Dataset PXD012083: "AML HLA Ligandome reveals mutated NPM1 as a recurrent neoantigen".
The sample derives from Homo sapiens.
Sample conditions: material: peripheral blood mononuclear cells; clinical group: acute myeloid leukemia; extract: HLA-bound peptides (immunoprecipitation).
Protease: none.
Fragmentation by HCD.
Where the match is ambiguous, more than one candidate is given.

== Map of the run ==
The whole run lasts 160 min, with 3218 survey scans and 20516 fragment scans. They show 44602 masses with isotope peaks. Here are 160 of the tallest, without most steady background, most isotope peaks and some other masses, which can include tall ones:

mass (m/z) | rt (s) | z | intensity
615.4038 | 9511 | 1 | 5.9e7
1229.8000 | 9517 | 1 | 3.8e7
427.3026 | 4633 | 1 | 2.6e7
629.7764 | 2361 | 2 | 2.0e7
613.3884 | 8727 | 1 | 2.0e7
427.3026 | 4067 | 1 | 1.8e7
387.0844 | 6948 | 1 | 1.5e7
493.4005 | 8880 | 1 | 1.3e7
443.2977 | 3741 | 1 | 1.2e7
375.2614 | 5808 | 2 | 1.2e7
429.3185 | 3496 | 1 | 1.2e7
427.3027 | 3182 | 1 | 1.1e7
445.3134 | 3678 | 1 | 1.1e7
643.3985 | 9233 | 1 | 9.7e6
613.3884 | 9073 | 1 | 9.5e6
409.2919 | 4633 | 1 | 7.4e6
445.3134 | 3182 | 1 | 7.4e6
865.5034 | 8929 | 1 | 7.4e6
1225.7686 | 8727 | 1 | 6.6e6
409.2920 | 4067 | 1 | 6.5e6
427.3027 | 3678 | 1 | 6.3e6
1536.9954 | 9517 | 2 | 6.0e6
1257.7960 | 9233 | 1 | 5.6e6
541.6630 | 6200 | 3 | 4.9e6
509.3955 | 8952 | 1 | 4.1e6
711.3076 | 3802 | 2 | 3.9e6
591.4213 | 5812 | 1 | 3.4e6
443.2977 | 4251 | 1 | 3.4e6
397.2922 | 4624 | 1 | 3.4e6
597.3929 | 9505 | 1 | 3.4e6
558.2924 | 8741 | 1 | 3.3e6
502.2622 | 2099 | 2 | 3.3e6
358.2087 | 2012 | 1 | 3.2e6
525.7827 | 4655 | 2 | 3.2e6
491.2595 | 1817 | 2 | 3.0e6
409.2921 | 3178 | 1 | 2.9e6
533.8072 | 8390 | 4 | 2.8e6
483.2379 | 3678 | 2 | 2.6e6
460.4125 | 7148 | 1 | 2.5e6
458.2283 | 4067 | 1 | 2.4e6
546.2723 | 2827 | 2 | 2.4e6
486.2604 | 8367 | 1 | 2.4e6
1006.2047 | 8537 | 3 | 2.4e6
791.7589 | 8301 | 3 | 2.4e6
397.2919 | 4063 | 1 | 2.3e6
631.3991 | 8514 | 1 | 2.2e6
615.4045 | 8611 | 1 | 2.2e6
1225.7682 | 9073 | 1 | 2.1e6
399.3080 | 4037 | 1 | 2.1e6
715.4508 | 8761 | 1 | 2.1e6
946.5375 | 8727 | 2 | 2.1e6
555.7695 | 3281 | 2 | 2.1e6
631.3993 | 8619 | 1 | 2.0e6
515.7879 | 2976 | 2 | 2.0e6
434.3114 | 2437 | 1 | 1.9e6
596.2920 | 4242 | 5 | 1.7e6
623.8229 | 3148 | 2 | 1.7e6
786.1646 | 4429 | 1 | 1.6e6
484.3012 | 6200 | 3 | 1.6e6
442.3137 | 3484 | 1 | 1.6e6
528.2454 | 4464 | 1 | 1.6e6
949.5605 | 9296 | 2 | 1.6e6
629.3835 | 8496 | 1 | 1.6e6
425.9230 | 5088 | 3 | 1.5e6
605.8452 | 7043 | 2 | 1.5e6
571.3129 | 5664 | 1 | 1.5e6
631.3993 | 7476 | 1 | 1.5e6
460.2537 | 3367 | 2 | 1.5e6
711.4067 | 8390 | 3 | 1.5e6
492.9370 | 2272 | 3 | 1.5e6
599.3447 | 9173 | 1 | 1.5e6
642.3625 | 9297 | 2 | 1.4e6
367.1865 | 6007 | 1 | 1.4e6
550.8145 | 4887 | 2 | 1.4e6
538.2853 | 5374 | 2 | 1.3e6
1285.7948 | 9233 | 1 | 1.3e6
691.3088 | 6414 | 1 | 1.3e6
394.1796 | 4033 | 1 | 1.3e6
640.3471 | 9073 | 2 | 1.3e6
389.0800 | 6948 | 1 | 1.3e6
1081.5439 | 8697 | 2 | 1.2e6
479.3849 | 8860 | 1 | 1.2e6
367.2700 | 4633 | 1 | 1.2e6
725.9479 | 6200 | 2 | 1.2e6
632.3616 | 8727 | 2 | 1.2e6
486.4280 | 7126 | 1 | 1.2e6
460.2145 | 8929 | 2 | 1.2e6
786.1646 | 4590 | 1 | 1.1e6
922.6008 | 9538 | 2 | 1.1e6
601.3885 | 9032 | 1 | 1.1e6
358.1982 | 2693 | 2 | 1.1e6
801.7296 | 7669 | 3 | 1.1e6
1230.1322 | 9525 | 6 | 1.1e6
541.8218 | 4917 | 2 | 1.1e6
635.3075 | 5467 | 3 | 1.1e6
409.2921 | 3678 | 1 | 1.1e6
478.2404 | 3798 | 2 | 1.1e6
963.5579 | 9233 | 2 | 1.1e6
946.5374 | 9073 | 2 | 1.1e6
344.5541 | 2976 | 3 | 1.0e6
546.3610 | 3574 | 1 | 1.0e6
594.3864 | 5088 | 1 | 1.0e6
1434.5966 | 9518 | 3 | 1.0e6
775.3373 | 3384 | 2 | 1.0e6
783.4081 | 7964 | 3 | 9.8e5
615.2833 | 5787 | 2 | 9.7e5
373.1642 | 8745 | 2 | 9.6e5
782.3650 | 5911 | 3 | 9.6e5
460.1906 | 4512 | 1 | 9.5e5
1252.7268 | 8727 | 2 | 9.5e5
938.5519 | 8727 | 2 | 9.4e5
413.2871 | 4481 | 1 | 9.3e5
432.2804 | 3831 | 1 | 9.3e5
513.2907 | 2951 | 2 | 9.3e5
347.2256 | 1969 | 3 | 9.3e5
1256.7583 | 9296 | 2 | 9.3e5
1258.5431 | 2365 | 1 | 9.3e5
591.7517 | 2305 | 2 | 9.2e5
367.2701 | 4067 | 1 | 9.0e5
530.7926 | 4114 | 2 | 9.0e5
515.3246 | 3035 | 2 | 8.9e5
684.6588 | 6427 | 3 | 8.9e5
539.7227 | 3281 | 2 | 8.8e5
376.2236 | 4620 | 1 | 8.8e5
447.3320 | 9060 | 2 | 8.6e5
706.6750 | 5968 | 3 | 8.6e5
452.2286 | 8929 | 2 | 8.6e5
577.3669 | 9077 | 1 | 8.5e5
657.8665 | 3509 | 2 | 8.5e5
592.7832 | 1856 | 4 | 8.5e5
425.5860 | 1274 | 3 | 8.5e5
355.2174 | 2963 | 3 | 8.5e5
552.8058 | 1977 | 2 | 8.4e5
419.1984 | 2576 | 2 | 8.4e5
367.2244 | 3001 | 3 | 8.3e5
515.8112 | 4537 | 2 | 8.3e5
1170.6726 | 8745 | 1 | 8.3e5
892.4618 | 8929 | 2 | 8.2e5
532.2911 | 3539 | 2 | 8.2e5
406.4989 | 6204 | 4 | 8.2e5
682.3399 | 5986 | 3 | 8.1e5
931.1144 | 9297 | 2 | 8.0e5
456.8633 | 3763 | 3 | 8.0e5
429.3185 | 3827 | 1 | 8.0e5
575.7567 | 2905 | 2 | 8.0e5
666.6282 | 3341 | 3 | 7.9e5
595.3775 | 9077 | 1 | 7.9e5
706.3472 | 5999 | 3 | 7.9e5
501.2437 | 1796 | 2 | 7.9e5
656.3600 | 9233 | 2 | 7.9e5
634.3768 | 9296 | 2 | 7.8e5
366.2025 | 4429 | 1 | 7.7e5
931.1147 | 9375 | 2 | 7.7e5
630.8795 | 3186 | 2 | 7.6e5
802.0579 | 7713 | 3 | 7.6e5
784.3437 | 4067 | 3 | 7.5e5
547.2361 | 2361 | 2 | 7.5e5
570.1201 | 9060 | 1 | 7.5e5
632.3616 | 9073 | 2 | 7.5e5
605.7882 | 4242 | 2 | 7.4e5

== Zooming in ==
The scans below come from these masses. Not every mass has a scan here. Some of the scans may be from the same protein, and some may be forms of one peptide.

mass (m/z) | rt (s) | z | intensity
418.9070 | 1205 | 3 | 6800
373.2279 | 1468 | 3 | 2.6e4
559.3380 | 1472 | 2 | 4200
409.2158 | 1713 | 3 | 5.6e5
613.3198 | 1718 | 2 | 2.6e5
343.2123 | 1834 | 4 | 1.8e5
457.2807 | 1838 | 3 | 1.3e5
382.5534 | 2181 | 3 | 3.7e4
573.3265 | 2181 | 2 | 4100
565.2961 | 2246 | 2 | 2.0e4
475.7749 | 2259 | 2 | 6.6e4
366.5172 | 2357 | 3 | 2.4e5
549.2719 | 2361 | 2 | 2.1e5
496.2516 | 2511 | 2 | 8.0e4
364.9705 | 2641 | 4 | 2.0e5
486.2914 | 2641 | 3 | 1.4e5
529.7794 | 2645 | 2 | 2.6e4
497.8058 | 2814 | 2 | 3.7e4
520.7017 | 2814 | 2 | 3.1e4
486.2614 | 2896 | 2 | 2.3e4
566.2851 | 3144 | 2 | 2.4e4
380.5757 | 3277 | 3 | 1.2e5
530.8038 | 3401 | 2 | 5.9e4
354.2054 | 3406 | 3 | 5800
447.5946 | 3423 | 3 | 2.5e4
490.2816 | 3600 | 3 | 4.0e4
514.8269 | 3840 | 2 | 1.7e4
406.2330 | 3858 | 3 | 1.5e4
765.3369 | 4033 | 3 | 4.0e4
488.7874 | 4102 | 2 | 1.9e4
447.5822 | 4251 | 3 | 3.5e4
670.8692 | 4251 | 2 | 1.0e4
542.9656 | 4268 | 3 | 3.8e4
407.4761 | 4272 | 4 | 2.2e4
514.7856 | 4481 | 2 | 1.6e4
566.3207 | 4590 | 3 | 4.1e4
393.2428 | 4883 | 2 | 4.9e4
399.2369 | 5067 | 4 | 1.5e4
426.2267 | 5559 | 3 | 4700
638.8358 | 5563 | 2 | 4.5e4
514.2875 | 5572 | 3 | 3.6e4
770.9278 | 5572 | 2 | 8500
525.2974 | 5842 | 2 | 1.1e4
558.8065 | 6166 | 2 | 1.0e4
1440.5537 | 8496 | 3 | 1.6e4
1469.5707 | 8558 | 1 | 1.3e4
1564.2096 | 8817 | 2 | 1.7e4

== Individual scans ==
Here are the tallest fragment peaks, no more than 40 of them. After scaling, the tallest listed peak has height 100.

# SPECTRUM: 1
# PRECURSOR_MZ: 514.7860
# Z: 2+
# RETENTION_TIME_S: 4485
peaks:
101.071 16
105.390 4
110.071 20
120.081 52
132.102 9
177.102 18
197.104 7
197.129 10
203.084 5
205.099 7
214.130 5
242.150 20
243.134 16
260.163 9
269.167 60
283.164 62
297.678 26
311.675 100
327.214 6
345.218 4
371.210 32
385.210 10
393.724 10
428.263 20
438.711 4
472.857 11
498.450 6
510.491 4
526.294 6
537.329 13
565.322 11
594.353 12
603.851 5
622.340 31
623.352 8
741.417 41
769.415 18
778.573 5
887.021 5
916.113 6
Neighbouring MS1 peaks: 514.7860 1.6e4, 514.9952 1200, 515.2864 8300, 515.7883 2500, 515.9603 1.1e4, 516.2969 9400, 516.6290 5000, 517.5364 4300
Assignments: 132.10 [y1 +L]; 260.16 [y2 +Q]; 214.13 [b2 +GR]; 327.21 [b3 +I]; 428.26 [b4 +T]; 565.32 [b5 +H]; 283.16 [b5++]; 622.34 [b6 +G]; 311.68 [b6++]; 769.42 [b7 +F]; 385.21 [b7++]; 242.15 [y2-H2O]; 243.13 [y2-NH3]; 197.10 [b2-NH3]; 537.33 [a5]; 594.35 [a6]; 741.42 [a7]; 177.10 [int(GF-CO)]; 205.10 [int(GF)]; 101.07 [immonium Q]; 110.07 [immonium H]; 120.08 [immonium F]
Assignment: GRITHGFQL, probability 0.99

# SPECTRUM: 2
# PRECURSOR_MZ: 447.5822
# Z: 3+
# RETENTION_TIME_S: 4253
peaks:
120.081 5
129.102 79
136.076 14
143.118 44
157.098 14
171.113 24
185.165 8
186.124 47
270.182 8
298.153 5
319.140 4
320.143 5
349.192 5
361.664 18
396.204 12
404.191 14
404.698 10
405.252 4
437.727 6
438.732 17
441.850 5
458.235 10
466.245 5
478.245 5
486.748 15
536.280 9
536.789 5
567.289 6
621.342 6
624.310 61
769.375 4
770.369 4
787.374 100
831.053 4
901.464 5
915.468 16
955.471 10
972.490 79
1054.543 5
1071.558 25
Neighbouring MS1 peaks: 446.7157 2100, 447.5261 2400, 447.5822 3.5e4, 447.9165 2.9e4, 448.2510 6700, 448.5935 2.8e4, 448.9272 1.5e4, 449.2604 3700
Assignments: 466.25 [y4]; 567.29 [y5 +T]; 624.31 [y6 +G]; 787.37 [y7 +Y]; 915.47 [y8 +K]; 458.24 [y8++]; 972.49 [y9 +G]; 486.75 [y9++]; 1071.56 [y10 +V]; 536.28 [y10++]; 621.34 [y12++ +GI]; 157.10 [b2 +VG]; 270.18 [b3 +I]; 955.47 [y9-NH3]; 1054.54 [y10-NH3]; 129.10 [a2]; 143.12 [int(GI-CO)]; 171.11 [int(GI)]; 186.12 [int(GK)]; 478.25 [int(YGTR)]; 136.08 [immonium Y]
Assignment: VGIVGKYGTRYGA, probability 0.99

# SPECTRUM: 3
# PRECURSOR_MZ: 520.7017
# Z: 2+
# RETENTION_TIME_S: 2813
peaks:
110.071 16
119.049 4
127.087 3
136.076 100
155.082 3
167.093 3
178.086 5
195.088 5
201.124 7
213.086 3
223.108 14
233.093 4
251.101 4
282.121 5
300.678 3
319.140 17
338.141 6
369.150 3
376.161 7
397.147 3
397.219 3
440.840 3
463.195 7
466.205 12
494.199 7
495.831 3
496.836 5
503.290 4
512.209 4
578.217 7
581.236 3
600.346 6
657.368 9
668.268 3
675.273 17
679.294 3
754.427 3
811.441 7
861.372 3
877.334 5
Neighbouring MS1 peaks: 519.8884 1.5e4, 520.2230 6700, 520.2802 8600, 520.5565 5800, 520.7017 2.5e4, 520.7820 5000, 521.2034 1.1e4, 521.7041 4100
Assignments: 319.14 [y2 +HY]; 376.16 [y3 +G]; 463.20 [y4 +S]; 675.27 [y6 +PD]; 338.14 [y6++]; 877.33 [y8 +SD]; 251.10 [b2 +YS]; 233.09 [b2-H2O]; 223.11 [a2]; 167.09 [int(GH-CO)]; 195.09 [int(GH)]; 213.09 [int(DP)]; 282.12 [int(SGH)]; 397.15 [int(DSGH)]; 494.20 [int(PDSGH)]; 110.07 [immonium H]; 136.08 [immonium Y]
Assignment: YSDPDSGHY, probability 0.99

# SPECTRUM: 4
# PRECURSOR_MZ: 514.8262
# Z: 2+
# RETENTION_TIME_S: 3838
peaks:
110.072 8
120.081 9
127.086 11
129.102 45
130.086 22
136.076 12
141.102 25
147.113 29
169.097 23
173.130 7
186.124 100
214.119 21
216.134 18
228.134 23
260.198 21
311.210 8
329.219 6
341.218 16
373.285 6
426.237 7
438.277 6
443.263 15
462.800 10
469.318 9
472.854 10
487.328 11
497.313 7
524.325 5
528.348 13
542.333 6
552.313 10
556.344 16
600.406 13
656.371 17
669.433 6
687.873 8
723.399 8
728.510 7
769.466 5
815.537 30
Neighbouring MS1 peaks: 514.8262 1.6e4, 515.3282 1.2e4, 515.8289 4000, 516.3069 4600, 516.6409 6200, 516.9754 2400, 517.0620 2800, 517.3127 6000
Assignments: 147.11 [y1 +K]; 260.20 [y2 +L]; 373.29 [y3 +I]; 487.33 [y4 +N]; 600.41 [y5 +L]; 728.51 [y6 +K]; 815.54 [y7 +S]; 214.12 [b2 +NV]; 542.33 [b5 +SKL]; 656.37 [b6 +N]; 769.47 [b7 +I]; 129.10 [y1-H2O]; 130.09 [y1-NH3]; 469.32 [y4-H2O]; 524.33 [b5-H2O]; 186.12 [a2]; 216.13 [int(SK)]; 228.13 [int(LN)]; 311.21 [int(SKL-H2O)]; 329.22 [int(SKL)]; 341.22 [int(LNI)]; 443.26 [int(SKLN)]
Assignment: NVSKLNILK, probability 0.99

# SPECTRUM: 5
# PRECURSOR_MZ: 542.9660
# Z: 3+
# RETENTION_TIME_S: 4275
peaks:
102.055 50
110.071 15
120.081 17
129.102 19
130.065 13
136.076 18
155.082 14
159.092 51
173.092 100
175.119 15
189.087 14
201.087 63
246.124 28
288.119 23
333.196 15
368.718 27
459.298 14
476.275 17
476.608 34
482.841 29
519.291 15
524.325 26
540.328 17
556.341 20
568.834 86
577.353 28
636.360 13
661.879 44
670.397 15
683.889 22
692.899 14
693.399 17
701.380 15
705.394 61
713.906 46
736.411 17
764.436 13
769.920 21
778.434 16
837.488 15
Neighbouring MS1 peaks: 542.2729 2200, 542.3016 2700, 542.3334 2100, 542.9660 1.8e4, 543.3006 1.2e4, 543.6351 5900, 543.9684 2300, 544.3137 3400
Assignments: 175.12 [y1 +R]; 577.35 [y11++]; 670.40 [y12++ +W]; 713.91 [y13++ +S]; 476.28 [y13+++]; 778.43 [y14++ +E]; 519.29 [y14+++]; 201.09 [b2 +AE]; 288.12 [b3 +S]; 524.33 [y4-NH3]; 540.33 [y10-NH3++]; 568.83 [y11-NH3++]; 661.88 [y12-NH3++]; 705.39 [y13-NH3++]; 769.92 [y14-NH3++]; 173.09 [a2]; 102.06 [immonium E]; 159.09 [immonium W]
Assignment: AESWGTGRAVARIPR, probability 0.90

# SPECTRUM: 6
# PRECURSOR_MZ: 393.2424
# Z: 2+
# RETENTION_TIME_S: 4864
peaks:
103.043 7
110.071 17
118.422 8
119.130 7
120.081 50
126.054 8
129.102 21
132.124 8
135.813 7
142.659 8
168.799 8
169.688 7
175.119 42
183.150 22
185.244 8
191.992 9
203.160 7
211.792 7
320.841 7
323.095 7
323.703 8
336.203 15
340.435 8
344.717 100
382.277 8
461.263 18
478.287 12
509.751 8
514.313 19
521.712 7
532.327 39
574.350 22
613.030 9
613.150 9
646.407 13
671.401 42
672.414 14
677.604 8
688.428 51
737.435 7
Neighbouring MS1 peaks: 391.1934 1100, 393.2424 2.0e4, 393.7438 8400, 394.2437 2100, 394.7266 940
Assignments: no assignments
Assignment: unknown

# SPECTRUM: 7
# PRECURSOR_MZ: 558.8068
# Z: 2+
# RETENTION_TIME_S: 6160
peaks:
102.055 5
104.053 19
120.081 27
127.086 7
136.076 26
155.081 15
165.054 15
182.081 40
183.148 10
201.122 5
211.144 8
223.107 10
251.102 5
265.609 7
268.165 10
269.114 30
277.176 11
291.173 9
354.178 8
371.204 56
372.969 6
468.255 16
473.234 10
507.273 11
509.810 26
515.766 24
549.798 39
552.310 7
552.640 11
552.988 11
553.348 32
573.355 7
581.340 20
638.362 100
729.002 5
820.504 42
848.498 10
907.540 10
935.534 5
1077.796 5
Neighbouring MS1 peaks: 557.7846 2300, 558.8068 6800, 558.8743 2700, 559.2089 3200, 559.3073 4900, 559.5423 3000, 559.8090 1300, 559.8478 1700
Assignments: 182.08 [y1 +Y]; 269.11 [y2 +S]; 371.20 [b3 +RVD]; 468.26 [b4 +P]; 581.34 [b5 +I]; 291.17 [b5++]; 638.36 [b6 +G]; 848.50 [b8 +PL]; 935.53 [b9 +S]; 251.10 [y2-H2O]; 354.18 [b3-NH3]; 553.35 [a5]; 820.50 [a8]; 907.54 [a9]; 549.80 [prec-H2O++]; 127.09 [int(GP-CO)]; 155.08 [int(GP)]; 183.15 [int(PI-CO)]; 201.12 [int(LS)]; 211.14 [int(PI)]; 268.17 [int(PIG)]; 136.08 [immonium Y]
Assignment: RVDPIGPLSY, probability 0.99

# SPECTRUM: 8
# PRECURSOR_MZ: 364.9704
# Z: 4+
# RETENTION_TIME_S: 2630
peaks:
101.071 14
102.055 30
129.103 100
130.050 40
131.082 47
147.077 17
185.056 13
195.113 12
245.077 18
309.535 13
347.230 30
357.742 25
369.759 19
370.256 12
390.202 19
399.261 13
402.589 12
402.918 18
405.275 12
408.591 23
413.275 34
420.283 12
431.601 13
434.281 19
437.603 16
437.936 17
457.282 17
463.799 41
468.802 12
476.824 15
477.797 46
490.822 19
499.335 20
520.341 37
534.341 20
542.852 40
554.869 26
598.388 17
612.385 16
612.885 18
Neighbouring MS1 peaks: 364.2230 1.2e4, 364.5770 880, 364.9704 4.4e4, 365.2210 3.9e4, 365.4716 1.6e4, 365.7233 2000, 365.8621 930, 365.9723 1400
Assignments: 147.08 [y1 +Q]; 390.20 [y3 +KD]; 457.28 [y11+++]; 413.28 [b7++]; 477.80 [b8++ +E]; 534.34 [b9++ +L]; 598.39 [b10++ +K]; 399.26 [b10+++]; 437.60 [b11+++ +D]; 130.05 [y1-NH3]; 245.08 [y2-NH3]; 131.08 [a2]; 101.07 [immonium Q]; 102.06 [immonium E]; 437.94 [b11+++ iso1]
Assignment: SAIRRLKELKDQ, probability 0.99

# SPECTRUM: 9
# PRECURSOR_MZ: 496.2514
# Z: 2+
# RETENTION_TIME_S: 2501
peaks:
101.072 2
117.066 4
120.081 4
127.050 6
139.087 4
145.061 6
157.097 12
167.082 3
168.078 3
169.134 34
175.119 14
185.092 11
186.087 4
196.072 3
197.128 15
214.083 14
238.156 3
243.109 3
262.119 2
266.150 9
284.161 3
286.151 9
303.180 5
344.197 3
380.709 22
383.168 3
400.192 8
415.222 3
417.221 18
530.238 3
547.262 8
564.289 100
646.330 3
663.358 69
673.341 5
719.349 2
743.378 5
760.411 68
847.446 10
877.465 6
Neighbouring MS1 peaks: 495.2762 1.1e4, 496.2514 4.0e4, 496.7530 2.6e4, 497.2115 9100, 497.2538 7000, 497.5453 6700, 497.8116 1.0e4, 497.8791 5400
Assignments: 175.12 [y1 +R]; 303.18 [y2 +Q]; 417.22 [y3 +N]; 564.29 [y4 +F]; 663.36 [y5 +V]; 760.41 [y6 +P]; 380.71 [y6++]; 847.45 [y7 +S]; 145.06 [b2 +GS]; 286.15 [y2-NH3]; 400.19 [y3-NH3]; 547.26 [y4-NH3]; 646.33 [y5-NH3]; 743.38 [y6-NH3]; 415.22 [y7-H2O++]; 127.05 [b2-H2O]; 214.08 [b3-H2O]; 117.07 [a2]; 157.10 [int(SP-CO)]; 167.08 [int(SP-H2O)]; 169.13 [int(PV-CO)]; 185.09 [int(SP)]; 197.13 [int(PV)]; 243.11 [int(NQ)]; 262.12 [int(FN)]; 266.15 [int(SPV-H2O)]; 284.16 [int(SPV)]; 344.20 [int(PVF)]; 101.07 [immonium Q]; 120.08 [immonium F]
Assignment: GSSPVFNQR, probability 0.99

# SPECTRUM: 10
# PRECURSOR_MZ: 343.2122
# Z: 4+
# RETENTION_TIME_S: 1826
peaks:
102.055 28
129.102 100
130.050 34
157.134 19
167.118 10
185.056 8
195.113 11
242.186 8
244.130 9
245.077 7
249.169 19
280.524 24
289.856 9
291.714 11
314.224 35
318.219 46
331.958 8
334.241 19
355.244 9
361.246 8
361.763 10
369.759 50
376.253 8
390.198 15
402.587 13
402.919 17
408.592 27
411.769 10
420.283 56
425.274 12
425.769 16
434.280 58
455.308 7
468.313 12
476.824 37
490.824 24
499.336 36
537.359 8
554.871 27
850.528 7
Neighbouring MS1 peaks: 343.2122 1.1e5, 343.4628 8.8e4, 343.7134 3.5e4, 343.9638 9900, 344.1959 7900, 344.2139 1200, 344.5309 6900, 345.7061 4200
Compared with scan 8, this peptide measures about 87.03 Da lighter. Shared peaks include scan 8's y3. Moved by the same mass, divided by the ion's charge: that scan's b7++ to 369.76 (b6++ here), b8++ to 434.28 (b7++ here), b9++ to 490.82 (b8++ here), b10++ to 554.87 (b9++ here), b11+++ to 408.59 (b10+++ here).
Assignments: 390.20 [y3 +KDQ]; 249.17 [b4++]; 369.76 [b6++ +LK]; 434.28 [b7++ +E]; 289.86 [b7+++]; 490.82 [b8++ +L]; 554.87 [b9++ +K]; 408.59 [b10+++ +D]; 130.05 [y1-NH3]; 245.08 [y2-NH3]; 167.12 [b2-H2O]; 361.25 [b6-NH3++]; 850.53 [b7-NH3]; 425.27 [b7-H2O++]; 425.77 [b7-NH3++]; 157.13 [a2]; 102.06 [immonium E]
Assignment: AIRRLKELKDQ, probability 0.99

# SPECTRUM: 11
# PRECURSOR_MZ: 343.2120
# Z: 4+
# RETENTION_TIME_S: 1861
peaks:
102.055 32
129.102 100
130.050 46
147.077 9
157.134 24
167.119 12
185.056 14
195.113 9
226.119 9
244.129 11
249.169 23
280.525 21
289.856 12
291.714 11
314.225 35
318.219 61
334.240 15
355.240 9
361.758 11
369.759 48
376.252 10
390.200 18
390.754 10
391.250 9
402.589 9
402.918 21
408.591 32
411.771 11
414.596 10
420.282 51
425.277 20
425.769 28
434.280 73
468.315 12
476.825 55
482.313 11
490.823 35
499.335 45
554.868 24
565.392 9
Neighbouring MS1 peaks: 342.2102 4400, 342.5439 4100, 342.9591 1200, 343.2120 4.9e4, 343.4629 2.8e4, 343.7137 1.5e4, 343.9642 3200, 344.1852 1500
Same precursor as scan 10. Shared peaks include that scan's b4++, b6++, b7++, b7+++, b8++, b9++, b10+++ and y3.
Assignments: 147.08 [y1 +Q]; 390.20 [y3 +KD]; 249.17 [b4++]; 369.76 [b6++ +LK]; 434.28 [b7++ +E]; 289.86 [b7+++]; 490.82 [b8++ +L]; 554.87 [b9++ +K]; 408.59 [b10+++ +D]; 130.05 [y1-NH3]; 167.12 [b2-H2O]; 425.28 [b7-H2O++]; 425.77 [b7-NH3++]; 482.31 [b8-NH3++]; 157.13 [a2]; 244.13 [int(KD)]; 102.06 [immonium E]
Assignment: AIRRLKELKDQ, probability 0.98

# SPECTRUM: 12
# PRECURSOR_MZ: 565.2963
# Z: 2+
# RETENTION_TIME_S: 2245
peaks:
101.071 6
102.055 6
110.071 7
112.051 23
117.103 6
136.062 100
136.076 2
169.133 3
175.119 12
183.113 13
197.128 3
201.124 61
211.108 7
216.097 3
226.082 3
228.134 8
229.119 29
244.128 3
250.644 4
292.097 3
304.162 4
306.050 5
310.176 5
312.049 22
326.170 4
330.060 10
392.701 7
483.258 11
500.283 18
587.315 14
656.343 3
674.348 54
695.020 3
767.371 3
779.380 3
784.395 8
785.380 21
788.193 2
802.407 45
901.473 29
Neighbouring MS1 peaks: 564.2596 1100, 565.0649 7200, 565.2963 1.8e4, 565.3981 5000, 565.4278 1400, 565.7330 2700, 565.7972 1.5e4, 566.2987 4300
Assignments: 175.12 [y1 +R]; 304.16 [y2 +E]; 500.28 [y4 +PV]; 587.32 [y5 +S]; 674.35 [y6 +S]; 802.41 [y7 +Q]; 901.47 [y8 +V]; 229.12 [b2 +EV]; 483.26 [y4-NH3]; 656.34 [y6-H2O]; 784.40 [y7-H2O]; 785.38 [y7-NH3]; 392.70 [y7-H2O++]; 211.11 [b2-H2O]; 310.18 [b3-H2O]; 102.06 [a1]; 201.12 [a2]; 169.13 [int(PV-CO)]; 197.13 [int(PV)]; 216.10 [int(QS)]; 228.13 [int(VQ)]; 326.17 [int(PVE)]; 101.07 [immonium Q]
Assignment: EVVQSSPVER, probability 0.99

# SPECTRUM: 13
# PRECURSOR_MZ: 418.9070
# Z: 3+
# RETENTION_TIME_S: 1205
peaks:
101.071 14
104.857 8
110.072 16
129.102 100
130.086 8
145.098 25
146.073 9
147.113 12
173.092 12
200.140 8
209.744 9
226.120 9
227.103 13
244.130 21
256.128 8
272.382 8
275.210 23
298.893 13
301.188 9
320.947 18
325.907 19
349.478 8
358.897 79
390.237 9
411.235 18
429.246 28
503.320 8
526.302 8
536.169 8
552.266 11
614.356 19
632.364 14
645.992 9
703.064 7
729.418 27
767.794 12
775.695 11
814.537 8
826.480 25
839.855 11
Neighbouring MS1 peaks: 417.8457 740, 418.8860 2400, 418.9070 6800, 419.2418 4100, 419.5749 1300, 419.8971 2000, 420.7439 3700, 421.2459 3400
Assignments: 147.11 [y1 +K]; 275.21 [y2 +K]; 390.24 [y3 +D]; 503.32 [y4 +I]; 632.36 [y5 +E]; 729.42 [y6 +P]; 826.48 [y7 +P]; 173.09 [b2 +TA]; 301.19 [b3 +K]; 429.25 [b4 +Q]; 526.30 [b5 +P]; 129.10 [y1-H2O]; 130.09 [y1-NH3]; 614.36 [y5-H2O]; 411.24 [b4-H2O]; 145.10 [a2]; 552.27 [int(PPEID)]; 101.07 [immonium Q]
Assignment: TAKQPPEIDKK, probability 0.99

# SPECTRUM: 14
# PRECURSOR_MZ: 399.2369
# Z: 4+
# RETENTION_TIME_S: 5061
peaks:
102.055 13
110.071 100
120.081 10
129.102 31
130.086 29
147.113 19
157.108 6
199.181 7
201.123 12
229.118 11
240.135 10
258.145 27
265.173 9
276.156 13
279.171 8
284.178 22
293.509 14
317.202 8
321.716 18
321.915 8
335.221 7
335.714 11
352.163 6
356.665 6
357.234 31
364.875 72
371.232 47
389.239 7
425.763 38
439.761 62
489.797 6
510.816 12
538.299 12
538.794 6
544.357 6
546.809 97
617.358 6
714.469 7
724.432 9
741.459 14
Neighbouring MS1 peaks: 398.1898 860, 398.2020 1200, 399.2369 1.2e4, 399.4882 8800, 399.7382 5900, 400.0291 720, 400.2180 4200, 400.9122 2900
Assignments: 147.11 [y1 +K]; 276.16 [y2 +E]; 389.24 [y3 +I]; 617.36 [y5 +DL]; 157.11 [b2++ +RR]; 279.17 [b4++ +ML]; 335.71 [b5++ +L]; 741.46 [b6 +A]; 371.23 [b6++]; 439.76 [b7++ +H]; 293.51 [b7+++]; 546.81 [b9++ +VD]; 364.88 [b9+++]; 129.10 [y1-H2O]; 130.09 [y1-NH3]; 258.15 [y2-H2O]; 724.43 [b6-NH3]; 538.30 [b9-NH3++]; 201.12 [int(DL-CO)]; 229.12 [int(DL)]; 352.16 [int(HVD)]; 102.06 [immonium E]; 110.07 [immonium H]
Assignment: RRMLLAHVDLIEK, probability 0.99

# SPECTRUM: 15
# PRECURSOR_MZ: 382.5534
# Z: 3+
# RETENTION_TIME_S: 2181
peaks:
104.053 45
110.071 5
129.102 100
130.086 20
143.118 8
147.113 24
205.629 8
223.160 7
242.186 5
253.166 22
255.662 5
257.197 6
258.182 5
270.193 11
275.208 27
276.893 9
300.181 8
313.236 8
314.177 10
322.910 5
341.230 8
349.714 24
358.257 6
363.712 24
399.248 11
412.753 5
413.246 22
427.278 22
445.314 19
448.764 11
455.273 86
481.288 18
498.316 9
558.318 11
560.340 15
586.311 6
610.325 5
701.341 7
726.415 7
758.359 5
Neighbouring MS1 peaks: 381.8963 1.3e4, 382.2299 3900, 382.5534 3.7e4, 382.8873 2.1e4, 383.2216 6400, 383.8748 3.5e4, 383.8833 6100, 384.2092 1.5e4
Assignments: 147.11 [y1 +K]; 275.21 [y2 +K]; 445.31 [y4 +GL]; 223.16 [y4++]; 560.34 [y5 +D]; 270.19 [b2 +LR]; 341.23 [b3 +A]; 455.27 [b4 +N]; 586.31 [b5 +M]; 701.34 [b6 +D]; 758.36 [b7 +G]; 129.10 [y1-H2O]; 130.09 [y1-NH3]; 257.20 [y2-H2O]; 258.18 [y2-NH3]; 253.17 [b2-NH3]; 313.24 [a3]; 427.28 [a4]; 558.32 [a5]; 242.19 [int(LK)]; 104.05 [immonium M]
Assignment: LRANMDGLKK, probability 0.99

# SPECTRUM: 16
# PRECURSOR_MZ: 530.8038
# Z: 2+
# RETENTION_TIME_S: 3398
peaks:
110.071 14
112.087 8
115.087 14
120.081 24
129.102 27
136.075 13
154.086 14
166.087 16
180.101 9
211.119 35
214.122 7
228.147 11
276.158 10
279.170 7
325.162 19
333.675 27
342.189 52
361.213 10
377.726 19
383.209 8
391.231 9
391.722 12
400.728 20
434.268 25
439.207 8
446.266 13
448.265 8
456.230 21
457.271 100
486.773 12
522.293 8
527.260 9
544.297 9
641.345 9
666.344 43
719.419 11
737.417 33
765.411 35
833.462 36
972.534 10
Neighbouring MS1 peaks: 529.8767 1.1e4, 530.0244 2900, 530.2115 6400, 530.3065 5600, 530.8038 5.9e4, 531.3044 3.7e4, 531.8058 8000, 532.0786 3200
Assignments: 166.09 [y1 +F]; 279.17 [y2 +I]; 719.42 [y6]; 833.46 [y7 +N]; 228.15 [b2 +AR]; 342.19 [b3 +N]; 456.23 [b4 +N]; 391.72 [b7++ +ARV]; 448.27 [b8++ +I]; 972.53 [y8-NH3]; 486.77 [y8-NH3++]; 211.12 [b2-NH3]; 325.16 [b3-NH3]; 439.21 [b4-NH3]; 666.34 [b6-NH3]; 333.68 [b6-NH3++]; 765.41 [b7-NH3]; 383.21 [b7-NH3++]; 522.29 [prec-NH3++]; 112.09 [immonium R-NH3]; 120.08 [immonium F]
Assignment: ARNNARVIF, probability 0.99

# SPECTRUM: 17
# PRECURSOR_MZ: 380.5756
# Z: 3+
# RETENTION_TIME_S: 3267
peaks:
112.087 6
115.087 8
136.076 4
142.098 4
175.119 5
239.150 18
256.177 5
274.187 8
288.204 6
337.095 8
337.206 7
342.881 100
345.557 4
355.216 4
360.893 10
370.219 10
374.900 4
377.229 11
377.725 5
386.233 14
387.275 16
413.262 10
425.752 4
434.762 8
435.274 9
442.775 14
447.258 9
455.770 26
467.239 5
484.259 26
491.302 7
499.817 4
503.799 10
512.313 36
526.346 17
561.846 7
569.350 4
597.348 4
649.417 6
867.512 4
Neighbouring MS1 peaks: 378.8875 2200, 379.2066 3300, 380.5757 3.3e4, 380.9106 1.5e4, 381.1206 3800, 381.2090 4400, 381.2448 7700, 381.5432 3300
Assignments: 288.20 [y2 +RL]; 387.28 [y3 +V]; 442.78 [y7++]; 256.18 [b2 +VR]; 370.22 [b3 +N]; 484.26 [b4 +N]; 597.35 [b5 +L]; 377.23 [b6++ +R]; 526.35 [y4-NH3]; 867.51 [y7-NH3]; 512.31 [y8-NH3++]; 239.15 [b2-NH3]; 467.24 [b4-NH3]; 569.35 [a5]; 374.90 [prec-NH3+++]; 112.09 [immonium R-NH3]
Assignment: VRNNLRVRL, probability 0.99

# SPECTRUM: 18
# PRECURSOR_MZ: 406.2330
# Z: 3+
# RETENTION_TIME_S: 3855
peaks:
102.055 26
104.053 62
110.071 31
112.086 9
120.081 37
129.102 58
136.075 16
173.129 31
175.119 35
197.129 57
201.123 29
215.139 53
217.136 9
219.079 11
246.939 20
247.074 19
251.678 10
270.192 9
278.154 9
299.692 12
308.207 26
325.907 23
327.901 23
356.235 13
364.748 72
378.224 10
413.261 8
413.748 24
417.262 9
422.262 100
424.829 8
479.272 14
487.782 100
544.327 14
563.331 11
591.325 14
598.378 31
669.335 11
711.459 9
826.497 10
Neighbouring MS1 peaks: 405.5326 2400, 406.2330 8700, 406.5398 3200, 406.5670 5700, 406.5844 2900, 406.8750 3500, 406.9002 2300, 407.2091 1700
Assignments: 175.12 [y1 +R]; 308.21 [y5++]; 364.75 [y6++ +L]; 422.26 [y7++ +D]; 487.78 [y8++ +M]; 544.33 [y9++ +L]; 413.26 [y3-NH3]; 598.38 [y5-NH3]; 299.69 [y5-NH3++]; 711.46 [y6-NH3]; 356.24 [y6-NH3++]; 826.50 [y7-NH3]; 413.75 [y7-NH3++]; 479.27 [y8-NH3++]; 102.06 [a1]; 215.14 [a2]; 219.08 [int(MD-CO)]; 247.07 [int(MD)]; 104.05 [immonium M]; 112.09 [immonium R-NH3]
Assignment: ELMDLGKVRR, probability 0.99

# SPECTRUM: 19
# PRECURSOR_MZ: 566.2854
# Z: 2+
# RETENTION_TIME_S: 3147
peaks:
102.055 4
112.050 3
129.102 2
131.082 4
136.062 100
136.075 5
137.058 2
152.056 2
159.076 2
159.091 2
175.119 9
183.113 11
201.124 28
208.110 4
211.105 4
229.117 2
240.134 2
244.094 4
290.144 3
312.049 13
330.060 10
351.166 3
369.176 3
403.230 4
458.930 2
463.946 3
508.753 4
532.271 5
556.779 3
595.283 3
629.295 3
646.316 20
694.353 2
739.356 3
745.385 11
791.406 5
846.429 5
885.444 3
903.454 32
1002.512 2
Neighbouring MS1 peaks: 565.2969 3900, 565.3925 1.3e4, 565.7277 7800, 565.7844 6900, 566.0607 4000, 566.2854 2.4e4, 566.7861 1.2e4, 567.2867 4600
Assignments: 175.12 [y1 +R]; 290.14 [y2 +D]; 403.23 [y3 +I]; 532.27 [y4 +E]; 646.32 [y5 +N]; 745.39 [y6 +V]; 846.43 [y7 +T]; 903.45 [y8 +G]; 1002.51 [y9 +V]; 229.12 [b2 +EV]; 629.30 [y5-NH3]; 885.44 [y8-H2O]; 211.11 [b2-H2O]; 369.18 [b4-H2O]; 102.06 [a1]; 201.12 [a2]; 131.08 [int(GT-CO)]; 159.08 [int(GT)]; 244.09 [int(NE)]
Assignment: EVGTVNEIDR, probability 0.99

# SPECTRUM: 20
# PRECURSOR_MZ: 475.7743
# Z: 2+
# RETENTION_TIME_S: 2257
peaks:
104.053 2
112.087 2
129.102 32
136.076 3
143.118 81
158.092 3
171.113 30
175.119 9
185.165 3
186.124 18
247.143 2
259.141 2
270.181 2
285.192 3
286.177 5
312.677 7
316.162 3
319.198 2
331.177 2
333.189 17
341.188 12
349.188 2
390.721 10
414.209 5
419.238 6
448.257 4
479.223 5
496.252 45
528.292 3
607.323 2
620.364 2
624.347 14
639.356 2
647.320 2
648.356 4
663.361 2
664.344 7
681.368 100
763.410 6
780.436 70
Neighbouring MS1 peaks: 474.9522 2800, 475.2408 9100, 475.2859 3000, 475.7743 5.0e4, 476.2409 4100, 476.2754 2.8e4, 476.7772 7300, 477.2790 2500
Assignments: 175.12 [y1 +R]; 333.19 [y3 +GT]; 496.25 [y4 +Y]; 624.35 [y5 +K]; 312.68 [y5++]; 681.37 [y6 +G]; 341.19 [y6++]; 780.44 [y7 +V]; 390.72 [y7++]; 171.11 [b2 +GI]; 270.18 [b3 +V]; 158.09 [y1-NH3]; 259.14 [y2-NH3]; 316.16 [y3-NH3]; 479.22 [y4-NH3]; 607.32 [y5-NH3]; 663.36 [y6-H2O]; 664.34 [y6-NH3]; 763.41 [y7-NH3]; 143.12 [a2]; 186.12 [int(GK)]; 285.19 [int(VGK)]; 349.19 [int(GKY)]; 448.26 [int(VGKY)]; 112.09 [immonium R-NH3]; 136.08 [immonium Y]
Assignment: GIVGKYGTR, probability 0.99

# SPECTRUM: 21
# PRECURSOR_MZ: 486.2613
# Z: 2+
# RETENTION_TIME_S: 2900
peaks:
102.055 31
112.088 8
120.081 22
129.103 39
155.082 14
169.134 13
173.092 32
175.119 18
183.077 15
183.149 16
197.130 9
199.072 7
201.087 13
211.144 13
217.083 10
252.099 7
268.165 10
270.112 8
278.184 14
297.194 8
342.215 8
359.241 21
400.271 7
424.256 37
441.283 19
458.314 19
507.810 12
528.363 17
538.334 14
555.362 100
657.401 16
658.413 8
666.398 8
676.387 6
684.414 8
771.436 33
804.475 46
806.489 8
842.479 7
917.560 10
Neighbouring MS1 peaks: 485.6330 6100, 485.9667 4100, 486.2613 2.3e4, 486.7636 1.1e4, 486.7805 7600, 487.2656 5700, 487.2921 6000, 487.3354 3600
Assignments: 175.12 [y1 +R]; 359.24 [y3 +AL]; 458.31 [y4 +V]; 555.36 [y5 +P]; 278.18 [y5++]; 684.41 [y6 +E]; 771.44 [y7 +S]; 842.48 [y8 +A]; 201.09 [b2 +EA]; 342.22 [y3-NH3]; 441.28 [y4-NH3]; 538.33 [y5-NH3]; 666.40 [y6-H2O]; 183.08 [b2-H2O]; 270.11 [b3-H2O]; 102.06 [a1]; 173.09 [a2]; 169.13 [int(PV-CO)]; 197.13 [int(PV)]; 199.07 [int(SE-H2O)]; 217.08 [int(SE)]; 268.17 [int(PVA)]; 112.09 [immonium R-NH3]
Assignment: EASEPVALR, probability 0.99

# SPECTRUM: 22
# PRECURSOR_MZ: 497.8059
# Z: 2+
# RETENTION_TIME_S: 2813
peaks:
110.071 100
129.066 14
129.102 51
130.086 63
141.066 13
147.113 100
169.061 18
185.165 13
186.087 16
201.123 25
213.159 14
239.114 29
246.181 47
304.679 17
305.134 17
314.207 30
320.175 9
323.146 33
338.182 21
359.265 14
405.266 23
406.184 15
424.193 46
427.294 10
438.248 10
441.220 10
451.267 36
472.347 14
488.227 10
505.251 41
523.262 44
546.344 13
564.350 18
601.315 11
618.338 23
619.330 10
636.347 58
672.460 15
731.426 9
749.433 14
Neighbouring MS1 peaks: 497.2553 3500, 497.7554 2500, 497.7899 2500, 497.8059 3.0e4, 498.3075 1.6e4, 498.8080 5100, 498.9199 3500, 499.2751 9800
Assignments: 147.11 [y1 +K]; 246.18 [y2 +V]; 359.27 [y3 +L]; 472.35 [y4 +L]; 672.46 [y6 +TV]; 405.27 [y7++ +H]; 186.09 [b2 +GQ]; 323.15 [b3 +H]; 424.19 [b4 +T]; 523.26 [b5 +V]; 636.35 [b6 +L]; 749.43 [b7 +L]; 129.10 [y1-H2O]; 130.09 [y1-NH3]; 169.06 [b2-NH3]; 305.13 [b3-H2O]; 406.18 [b4-H2O]; 505.25 [b5-H2O]; 618.34 [b6-H2O]; 731.43 [b7-H2O]; 185.17 [int(VL-CO)]; 201.12 [int(TV)]; 213.16 [int(VL)]; 239.11 [int(HT)]; 314.21 [int(TVL)]; 338.18 [int(HTV)]; 427.29 [int(TVLL)]; 451.27 [int(HTVL)]; 110.07 [immonium H]
Assignment: GQHTVLLVK, probability 0.99

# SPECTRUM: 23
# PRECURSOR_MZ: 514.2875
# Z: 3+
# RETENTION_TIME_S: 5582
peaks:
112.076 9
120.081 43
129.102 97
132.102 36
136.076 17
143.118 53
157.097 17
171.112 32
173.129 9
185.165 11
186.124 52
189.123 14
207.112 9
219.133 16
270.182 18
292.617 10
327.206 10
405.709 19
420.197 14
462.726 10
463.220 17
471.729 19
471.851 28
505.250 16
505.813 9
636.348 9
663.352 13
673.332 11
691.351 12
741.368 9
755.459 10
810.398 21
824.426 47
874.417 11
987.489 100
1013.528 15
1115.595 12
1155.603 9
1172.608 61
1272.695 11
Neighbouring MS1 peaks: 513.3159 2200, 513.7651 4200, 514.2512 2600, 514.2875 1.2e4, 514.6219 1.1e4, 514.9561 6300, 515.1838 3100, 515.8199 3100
Against scan 2, this peptide measures about 200.12 Da heavier. The peaks in common include that scan's b2 and b3. Shifted by that mass, divided by the ion's charge: scan 2's y6 to 824.43 (y8 here), y7 to 987.49 (y9 here), y8 to 1115.60 (y10 here), y9 to 1172.61 (y11 here), y10++ to 636.35 (y12++ here).
Assignments: 132.10 [y1 +L]; 219.13 [y2 +S]; 824.43 [y8]; 987.49 [y9 +Y]; 1115.60 [y10 +K]; 1172.61 [y11 +G]; 636.35 [y12++ +V]; 157.10 [b2 +VG]; 270.18 [b3 +I]; 129.10 [a2]; 143.12 [int(GI-CO)]; 171.11 [int(GI)]; 186.12 [int(GK)]; 327.21 [int(GIVG)]; 136.08 [immonium Y]
Assignment: VGIVGKYGTRYGASL, probability 0.99

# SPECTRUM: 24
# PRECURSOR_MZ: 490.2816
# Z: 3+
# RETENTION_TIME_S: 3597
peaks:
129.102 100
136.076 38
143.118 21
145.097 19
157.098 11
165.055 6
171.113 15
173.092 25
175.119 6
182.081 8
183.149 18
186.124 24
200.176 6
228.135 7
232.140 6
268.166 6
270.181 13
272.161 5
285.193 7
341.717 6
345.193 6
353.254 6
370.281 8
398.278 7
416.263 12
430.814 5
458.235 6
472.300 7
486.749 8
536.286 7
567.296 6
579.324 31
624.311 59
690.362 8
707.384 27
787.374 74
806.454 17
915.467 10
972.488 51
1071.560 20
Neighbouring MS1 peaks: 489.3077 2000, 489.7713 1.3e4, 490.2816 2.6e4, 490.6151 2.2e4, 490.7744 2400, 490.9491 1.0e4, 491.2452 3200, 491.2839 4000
Compared with scan 2, this peptide measures about 128.10 Da heavier. The peaks in common include scan 2's y6, y7, y8, y8++, y9, y9++, y10 and y10++. Moved by the same mass: that scan's b2 to 285.19 (b3 here), b3 to 398.28 (b4 here).
Assignments: 567.30 [y5]; 624.31 [y6 +G]; 787.37 [y7 +Y]; 915.47 [y8 +K]; 458.24 [y8++]; 972.49 [y9 +G]; 486.75 [y9++]; 1071.56 [y10 +V]; 536.29 [y10++]; 285.19 [b3 +KVG]; 398.28 [b4 +I]; 268.17 [b3-NH3]; 200.18 [a2]; 370.28 [a4]; 129.10 [int(VG-CO)]; 143.12 [int(GI-CO)]; 157.10 [int(VG)]; 171.11 [int(GI)]; 186.12 [int(GK)]; 270.18 [int(VGI)]; 136.08 [immonium Y]
Assignment: KVGIVGKYGTRYGA, probability 0.99

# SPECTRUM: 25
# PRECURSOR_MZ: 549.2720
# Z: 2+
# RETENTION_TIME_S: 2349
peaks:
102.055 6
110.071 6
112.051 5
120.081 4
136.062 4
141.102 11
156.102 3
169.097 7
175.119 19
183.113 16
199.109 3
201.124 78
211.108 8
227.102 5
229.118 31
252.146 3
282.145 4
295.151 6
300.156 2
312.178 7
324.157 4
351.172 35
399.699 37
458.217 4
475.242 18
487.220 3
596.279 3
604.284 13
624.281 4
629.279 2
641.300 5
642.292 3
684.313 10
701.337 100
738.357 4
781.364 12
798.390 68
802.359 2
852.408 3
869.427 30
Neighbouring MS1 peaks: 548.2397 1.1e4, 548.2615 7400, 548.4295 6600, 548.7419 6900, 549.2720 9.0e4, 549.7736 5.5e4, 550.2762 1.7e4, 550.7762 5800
Assignments: 175.12 [y1 +R]; 312.18 [y2 +H]; 475.24 [y3 +Y]; 604.28 [y4 +E]; 701.34 [y5 +P]; 351.17 [y5++]; 798.39 [y6 +P]; 399.70 [y6++]; 869.43 [y7 +A]; 229.12 [b2 +EV]; 300.16 [b3 +A]; 295.15 [y2-NH3]; 458.22 [y3-NH3]; 684.31 [y5-NH3]; 781.36 [y6-NH3]; 852.41 [y7-NH3]; 211.11 [b2-H2O]; 282.15 [b3-H2O]; 102.06 [a1]; 201.12 [a2]; 141.10 [int(AP-CO)]; 169.10 [int(AP)]; 199.11 [int(PE-CO)]; 227.10 [int(PE)]; 324.16 [int(PPE)]; 487.22 [int(PPEY)]; 624.28 [int(PPEYH)]; 110.07 [immonium H]
Assignment: EVAPPEYHR, probability 0.99

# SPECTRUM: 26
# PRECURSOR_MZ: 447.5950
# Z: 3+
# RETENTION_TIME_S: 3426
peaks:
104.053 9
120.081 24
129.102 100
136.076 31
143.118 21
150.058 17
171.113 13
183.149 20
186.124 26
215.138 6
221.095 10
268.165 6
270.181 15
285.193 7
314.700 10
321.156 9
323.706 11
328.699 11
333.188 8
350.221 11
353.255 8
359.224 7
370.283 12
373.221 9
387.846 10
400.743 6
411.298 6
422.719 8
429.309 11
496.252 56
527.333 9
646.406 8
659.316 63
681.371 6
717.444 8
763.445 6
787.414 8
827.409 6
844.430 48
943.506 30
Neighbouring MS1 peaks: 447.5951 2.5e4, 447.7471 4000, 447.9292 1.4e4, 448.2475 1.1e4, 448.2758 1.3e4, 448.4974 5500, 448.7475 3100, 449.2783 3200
Compared with scan 24, this peptide measures about 128.06 Da lighter. Recurring here: scan 24's b3. Shifted by that mass, divided by the ion's charge: scan 24's y6 to 496.25 (y4 here), y7 to 659.32 (y5 here), y8 to 787.41 (y6 here), y9 to 844.43 (y7 here), y9++ to 422.72 (y7++ here).
Assignments: 496.25 [y4]; 659.32 [y5 +Y]; 787.41 [y6 +K]; 844.43 [y7 +G]; 422.72 [y7++]; 943.51 [y8 +V]; 285.19 [b3 +KVG]; 321.16 [y2-NH3]; 827.41 [y7-NH3]; 268.17 [b3-NH3]; 270.18 [int(VGI)]; 136.08 [immonium Y]
Assignment: KVGIVGKYGTRY, probability 0.99

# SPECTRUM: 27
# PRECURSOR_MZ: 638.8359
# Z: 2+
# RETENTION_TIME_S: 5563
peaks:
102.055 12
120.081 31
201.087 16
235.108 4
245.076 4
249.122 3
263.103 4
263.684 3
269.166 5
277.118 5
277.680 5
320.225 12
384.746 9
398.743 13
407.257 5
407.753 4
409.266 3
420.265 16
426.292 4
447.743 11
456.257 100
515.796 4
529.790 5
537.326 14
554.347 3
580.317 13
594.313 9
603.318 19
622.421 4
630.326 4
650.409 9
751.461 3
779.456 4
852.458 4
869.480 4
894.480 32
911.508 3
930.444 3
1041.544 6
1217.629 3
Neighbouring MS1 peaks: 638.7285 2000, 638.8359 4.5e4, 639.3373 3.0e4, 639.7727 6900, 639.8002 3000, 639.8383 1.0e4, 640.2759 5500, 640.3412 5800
Assignments: 426.29 [b3 +RRL]; 554.35 [b4 +Q]; 398.74 [b6++ +IE]; 911.51 [b7 +D]; 456.26 [b7++]; 529.79 [b8++ +F]; 594.31 [b9++ +E]; 201.09 [y2-H2O]; 409.27 [b3-NH3]; 537.33 [b4-NH3]; 650.41 [b5-NH3]; 779.46 [b6-NH3]; 894.48 [b7-NH3]; 447.74 [b7-NH3++]; 1041.54 [b8-NH3]; 630.33 [prec-NH3++]; 235.11 [int(DF-CO)]; 245.08 [int(ED)]; 249.12 [int(FE-CO)]; 263.10 [int(DF)]; 277.12 [int(FE)]; 102.06 [immonium E]; 120.08 [immonium F]
Assignment: RRLQIEDFEA, probability 0.99

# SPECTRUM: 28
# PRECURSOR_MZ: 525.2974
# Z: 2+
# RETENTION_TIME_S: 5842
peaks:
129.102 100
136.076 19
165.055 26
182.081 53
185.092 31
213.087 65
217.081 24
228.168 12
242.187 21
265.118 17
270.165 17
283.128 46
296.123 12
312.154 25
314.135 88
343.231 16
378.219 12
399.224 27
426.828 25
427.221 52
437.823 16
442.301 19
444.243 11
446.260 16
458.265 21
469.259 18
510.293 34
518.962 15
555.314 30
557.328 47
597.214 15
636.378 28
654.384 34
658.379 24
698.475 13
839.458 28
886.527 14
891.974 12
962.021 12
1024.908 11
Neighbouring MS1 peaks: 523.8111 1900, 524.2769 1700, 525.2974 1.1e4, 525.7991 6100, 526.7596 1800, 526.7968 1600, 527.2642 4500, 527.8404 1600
Assignments: 182.08 [y1 +Y]; 242.19 [b2 +KL]; 343.23 [b3 +T]; 458.27 [b4 +D]; 555.31 [b5 +P]; 378.22 [b7++ +SL]; 136.08 [immonium Y]
Assignment: KLTDPSLLY, probability 0.90; else LPDTLKVTY, probability 0.05

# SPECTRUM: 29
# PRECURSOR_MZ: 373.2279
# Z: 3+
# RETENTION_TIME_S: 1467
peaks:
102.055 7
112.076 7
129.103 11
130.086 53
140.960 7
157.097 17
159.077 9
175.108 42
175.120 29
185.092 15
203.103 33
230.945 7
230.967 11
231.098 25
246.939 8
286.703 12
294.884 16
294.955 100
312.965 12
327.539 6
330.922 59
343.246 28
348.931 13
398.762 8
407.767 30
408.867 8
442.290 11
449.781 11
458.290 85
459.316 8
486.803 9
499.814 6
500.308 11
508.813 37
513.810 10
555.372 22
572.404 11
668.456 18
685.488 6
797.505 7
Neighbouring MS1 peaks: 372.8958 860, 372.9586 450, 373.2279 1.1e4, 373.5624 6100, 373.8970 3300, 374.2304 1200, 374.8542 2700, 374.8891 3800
Assignments: 175.12 [y1 +R]; 459.32 [y3 +KR]; 572.40 [y4 +I]; 286.70 [y4++]; 685.49 [y5 +I]; 343.25 [y5++]; 407.77 [y6++ +E]; 458.29 [y7++ +T]; 508.81 [y8++ +T]; 203.10 [b2 +TT]; 442.29 [y3-NH3]; 555.37 [y4-NH3]; 668.46 [y5-NH3]; 797.51 [y6-NH3]; 398.76 [y6-H2O++]; 449.78 [y7-NH3++]; 499.81 [y8-H2O++]; 185.09 [b2-H2O]; 175.11 [a2]; 231.10 [int(TE)]; 102.06 [immonium E]
Assignment: TTTEIIKRR, probability 0.99

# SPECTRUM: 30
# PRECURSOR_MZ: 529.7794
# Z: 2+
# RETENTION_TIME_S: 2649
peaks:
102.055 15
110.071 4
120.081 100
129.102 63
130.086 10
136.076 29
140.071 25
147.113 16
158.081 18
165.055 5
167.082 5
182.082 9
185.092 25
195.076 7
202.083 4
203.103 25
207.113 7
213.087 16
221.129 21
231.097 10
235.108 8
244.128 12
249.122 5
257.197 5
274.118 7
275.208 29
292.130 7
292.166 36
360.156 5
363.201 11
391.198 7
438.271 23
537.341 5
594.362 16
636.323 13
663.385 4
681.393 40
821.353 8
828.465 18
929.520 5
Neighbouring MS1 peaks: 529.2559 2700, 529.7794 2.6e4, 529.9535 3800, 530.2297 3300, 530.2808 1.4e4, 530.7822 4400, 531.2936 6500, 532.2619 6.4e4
Assignments: 147.11 [y1 +K]; 275.21 [y2 +K]; 438.27 [y3 +Y]; 537.34 [y4 +V]; 594.36 [y5 +G]; 681.39 [y6 +S]; 828.47 [y7 +F]; 929.52 [y8 +T]; 231.10 [b2 +ET]; 129.10 [y1-H2O]; 130.09 [y1-NH3]; 257.20 [y2-H2O]; 663.39 [y6-H2O]; 213.09 [b2-H2O]; 360.16 [b3-H2O]; 102.06 [a1]; 203.10 [a2]; 207.11 [int(FS-CO)]; 221.13 [int(TF-CO)]; 235.11 [int(FS)]; 244.13 [int(SGV)]; 249.12 [int(TF)]; 274.12 [int(FSG-H2O)]; 292.13 [int(FSG)]; 292.17 [int(YK)]; 391.20 [int(FSGV)]; 120.08 [immonium F]; 136.08 [immonium Y]
Assignment: ETFSGVYKK, probability 0.99

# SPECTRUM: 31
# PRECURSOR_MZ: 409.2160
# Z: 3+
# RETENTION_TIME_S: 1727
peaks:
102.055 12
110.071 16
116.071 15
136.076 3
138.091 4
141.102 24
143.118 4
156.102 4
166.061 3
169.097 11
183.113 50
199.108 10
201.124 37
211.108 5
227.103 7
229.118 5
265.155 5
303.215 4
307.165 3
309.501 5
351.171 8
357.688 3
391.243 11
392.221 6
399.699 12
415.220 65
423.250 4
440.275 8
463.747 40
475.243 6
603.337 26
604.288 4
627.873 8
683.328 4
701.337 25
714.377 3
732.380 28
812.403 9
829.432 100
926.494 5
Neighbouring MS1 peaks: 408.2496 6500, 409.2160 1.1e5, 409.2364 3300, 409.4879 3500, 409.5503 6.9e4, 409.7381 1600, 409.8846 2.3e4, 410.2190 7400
Against scan 25, the neutral mass is about 128.10 Da heavier. The peaks in common include scan 25's b2. Shifted by that mass: that scan's y1 to 303.22 (y2 here), y2 to 440.28 (y3 here), y3 to 603.34 (y4 here), y4 to 732.38 (y5 here), y5 to 829.43 (y6 here).
Assignments: 303.22 [y2 +RK]; 440.28 [y3 +H]; 603.34 [y4 +Y]; 732.38 [y5 +E]; 829.43 [y6 +P]; 415.22 [y6++]; 926.49 [y7 +P]; 463.75 [y7++]; 309.50 [y7+++]; 229.12 [b2 +EV]; 423.25 [y3-NH3]; 357.69 [y5-H2O++]; 812.40 [y6-NH3]; 211.11 [b2-H2O]; 102.06 [a1]; 201.12 [a2]; 141.10 [int(AP-CO)]; 169.10 [int(AP)]; 199.11 [int(PE-CO)]; 227.10 [int(PE)]; 683.33 [int(PEYHR)]; 110.07 [immonium H]; 136.08 [immonium Y]
Assignment: EVAPPEYHRK, probability 0.99

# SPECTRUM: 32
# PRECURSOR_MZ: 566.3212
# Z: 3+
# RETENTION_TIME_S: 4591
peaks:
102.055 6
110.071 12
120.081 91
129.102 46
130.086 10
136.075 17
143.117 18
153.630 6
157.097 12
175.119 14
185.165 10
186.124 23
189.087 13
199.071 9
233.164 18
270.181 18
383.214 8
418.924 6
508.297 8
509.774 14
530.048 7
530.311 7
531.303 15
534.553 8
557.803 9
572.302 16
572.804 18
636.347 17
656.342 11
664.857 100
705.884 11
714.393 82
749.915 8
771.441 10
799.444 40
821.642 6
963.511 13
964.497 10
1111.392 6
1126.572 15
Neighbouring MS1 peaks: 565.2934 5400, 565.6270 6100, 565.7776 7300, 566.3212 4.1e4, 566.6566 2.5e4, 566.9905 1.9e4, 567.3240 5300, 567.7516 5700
Relative to scan 23, this peptide measures about 156.10 Da heavier. The peaks in common include scan 23's b2 and b3. Shifted by that mass, divided by the ion's charge: scan 23's y12++ to 714.39 (y13++ here).
Assignments: 175.12 [y1 +R]; 572.30 [y10++]; 636.35 [y11++ +K]; 664.86 [y12++ +G]; 714.39 [y13++ +V]; 799.44 [y15++ +GI]; 157.10 [b2 +VG]; 270.18 [b3 +I]; 1126.57 [y10-NH3]; 656.34 [y12-NH3++]; 705.88 [y13-NH3++]; 129.10 [a2]; 186.12 [int(GK)]; 136.08 [immonium Y]; 572.80 [y10++ iso1]
Assignment: VGIVGKYGTRYGASLR, probability 0.90

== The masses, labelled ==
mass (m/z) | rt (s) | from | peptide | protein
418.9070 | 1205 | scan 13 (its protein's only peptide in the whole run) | TAKQPPEIDKK | MTDH (rests on one peptide)
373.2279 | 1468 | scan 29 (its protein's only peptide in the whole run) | TTTEIIKRR | BPTF (rests on one peptide)
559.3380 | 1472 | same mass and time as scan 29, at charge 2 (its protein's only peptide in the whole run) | TTTEIIKRR | BPTF (rests on one peptide)
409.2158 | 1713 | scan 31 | EVAPPEYHRK | MORF4L1
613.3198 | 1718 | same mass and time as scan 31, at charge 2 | EVAPPEYHRK | MORF4L1
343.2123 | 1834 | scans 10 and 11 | AIRRLKELKDQ | RPL37A (or a close relative)
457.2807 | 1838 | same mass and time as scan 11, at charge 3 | AIRRLKELKDQ | RPL37A (or a close relative)
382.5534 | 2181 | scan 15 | LRANMDGLKK | SRP14
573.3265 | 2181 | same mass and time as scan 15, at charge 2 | LRANMDGLKK | SRP14
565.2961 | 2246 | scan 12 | EVVQSSPVER | TPR
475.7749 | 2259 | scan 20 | GIVGKYGTR | RPL37A
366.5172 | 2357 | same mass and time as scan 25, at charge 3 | EVAPPEYHR | MORF4L1
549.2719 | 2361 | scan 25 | EVAPPEYHR | MORF4L1
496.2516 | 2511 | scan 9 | GSSPVFNQR | SUPT7L
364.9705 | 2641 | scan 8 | SAIRRLKELKDQ | RPL37A (or a close relative)
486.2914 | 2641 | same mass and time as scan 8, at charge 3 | SAIRRLKELKDQ | RPL37A (or a close relative)
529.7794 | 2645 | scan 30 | ETFSGVYKK | RPS7
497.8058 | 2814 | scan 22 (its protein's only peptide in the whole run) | GQHTVLLVK | RCC1 (rests on one peptide)
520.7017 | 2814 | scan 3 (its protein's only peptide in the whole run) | YSDPDSGHY | SH2D3C (rests on one peptide)
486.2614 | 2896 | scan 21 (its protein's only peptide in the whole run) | EASEPVALR | ARRDC4 (rests on one peptide)
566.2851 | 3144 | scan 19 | EVGTVNEIDR | VCAN
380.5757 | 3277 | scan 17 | VRNNLRVRL | VCP
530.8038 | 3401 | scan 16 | ARNNARVIF | DDOST
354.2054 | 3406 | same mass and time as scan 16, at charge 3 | ARNNARVIF | DDOST
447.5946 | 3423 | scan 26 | KVGIVGKYGTRY | RPL37A
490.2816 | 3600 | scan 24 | KVGIVGKYGTRYGA | RPL37A
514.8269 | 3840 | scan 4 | NVSKLNILK | RPL4
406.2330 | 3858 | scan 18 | ELMDLGKVRR | DMXL2 (or a close relative)
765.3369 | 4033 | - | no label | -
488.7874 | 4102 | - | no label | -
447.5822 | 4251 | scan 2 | VGIVGKYGTRYGA | RPL37A
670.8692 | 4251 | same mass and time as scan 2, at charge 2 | VGIVGKYGTRYGA | RPL37A
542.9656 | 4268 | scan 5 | AESWGTGRAVARIPR | RPL4
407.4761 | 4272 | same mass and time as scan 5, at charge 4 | AESWGTGRAVARIPR | RPL4
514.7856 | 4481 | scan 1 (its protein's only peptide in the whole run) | GRITHGFQL | CNOT6L (rests on one peptide)
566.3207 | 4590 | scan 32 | VGIVGKYGTRYGASLR | RPL37A
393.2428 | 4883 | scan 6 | no label | -
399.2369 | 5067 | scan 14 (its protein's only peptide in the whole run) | RRMLLAHVDLIEK | POLR2L (rests on one peptide)
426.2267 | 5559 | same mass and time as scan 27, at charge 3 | RRLQIEDFEA | NDUFA13
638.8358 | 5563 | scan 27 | RRLQIEDFEA | NDUFA13
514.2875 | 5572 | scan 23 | VGIVGKYGTRYGASL | RPL37A
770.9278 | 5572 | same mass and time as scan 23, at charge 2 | VGIVGKYGTRYGASL | RPL37A
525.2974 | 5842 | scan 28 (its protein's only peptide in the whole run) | KLTDPSLLY | EXOC3 (rests on one peptide)
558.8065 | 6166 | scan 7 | RVDPIGPLSY | DMXL2
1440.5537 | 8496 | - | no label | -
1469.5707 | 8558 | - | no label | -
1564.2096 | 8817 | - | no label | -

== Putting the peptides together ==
- Scans 2, 8, 10, 11, 20, 23, 24, 26 and 32: 8 peptides of Large ribosomal subunit protein eL43 (RPL37A, P61513). These scans cover residues 7-23 and 81-92 of its 92 residues. 2 of the peptides could also come from a close relative.
- Scans 4 and 5: 2 peptides of Large ribosomal subunit protein uL4 (RPL4, P36578). These scans cover residues 64-78 and 231-239 of its 427 residues.
- Scans 7 and 18: 2 peptides of DmX-like protein 2 (DMXL2, Q8TDJ6). These scans cover residues 729-738 and 1354-1363 of its 3036 residues. 1 of the peptides could also come from a close relative.
- Scans 25 and 31: 2 peptides of Mortality factor 4-like protein 1 (MORF4L1, Q9UBU8). These scans cover residues 351-360 of its 362 residues.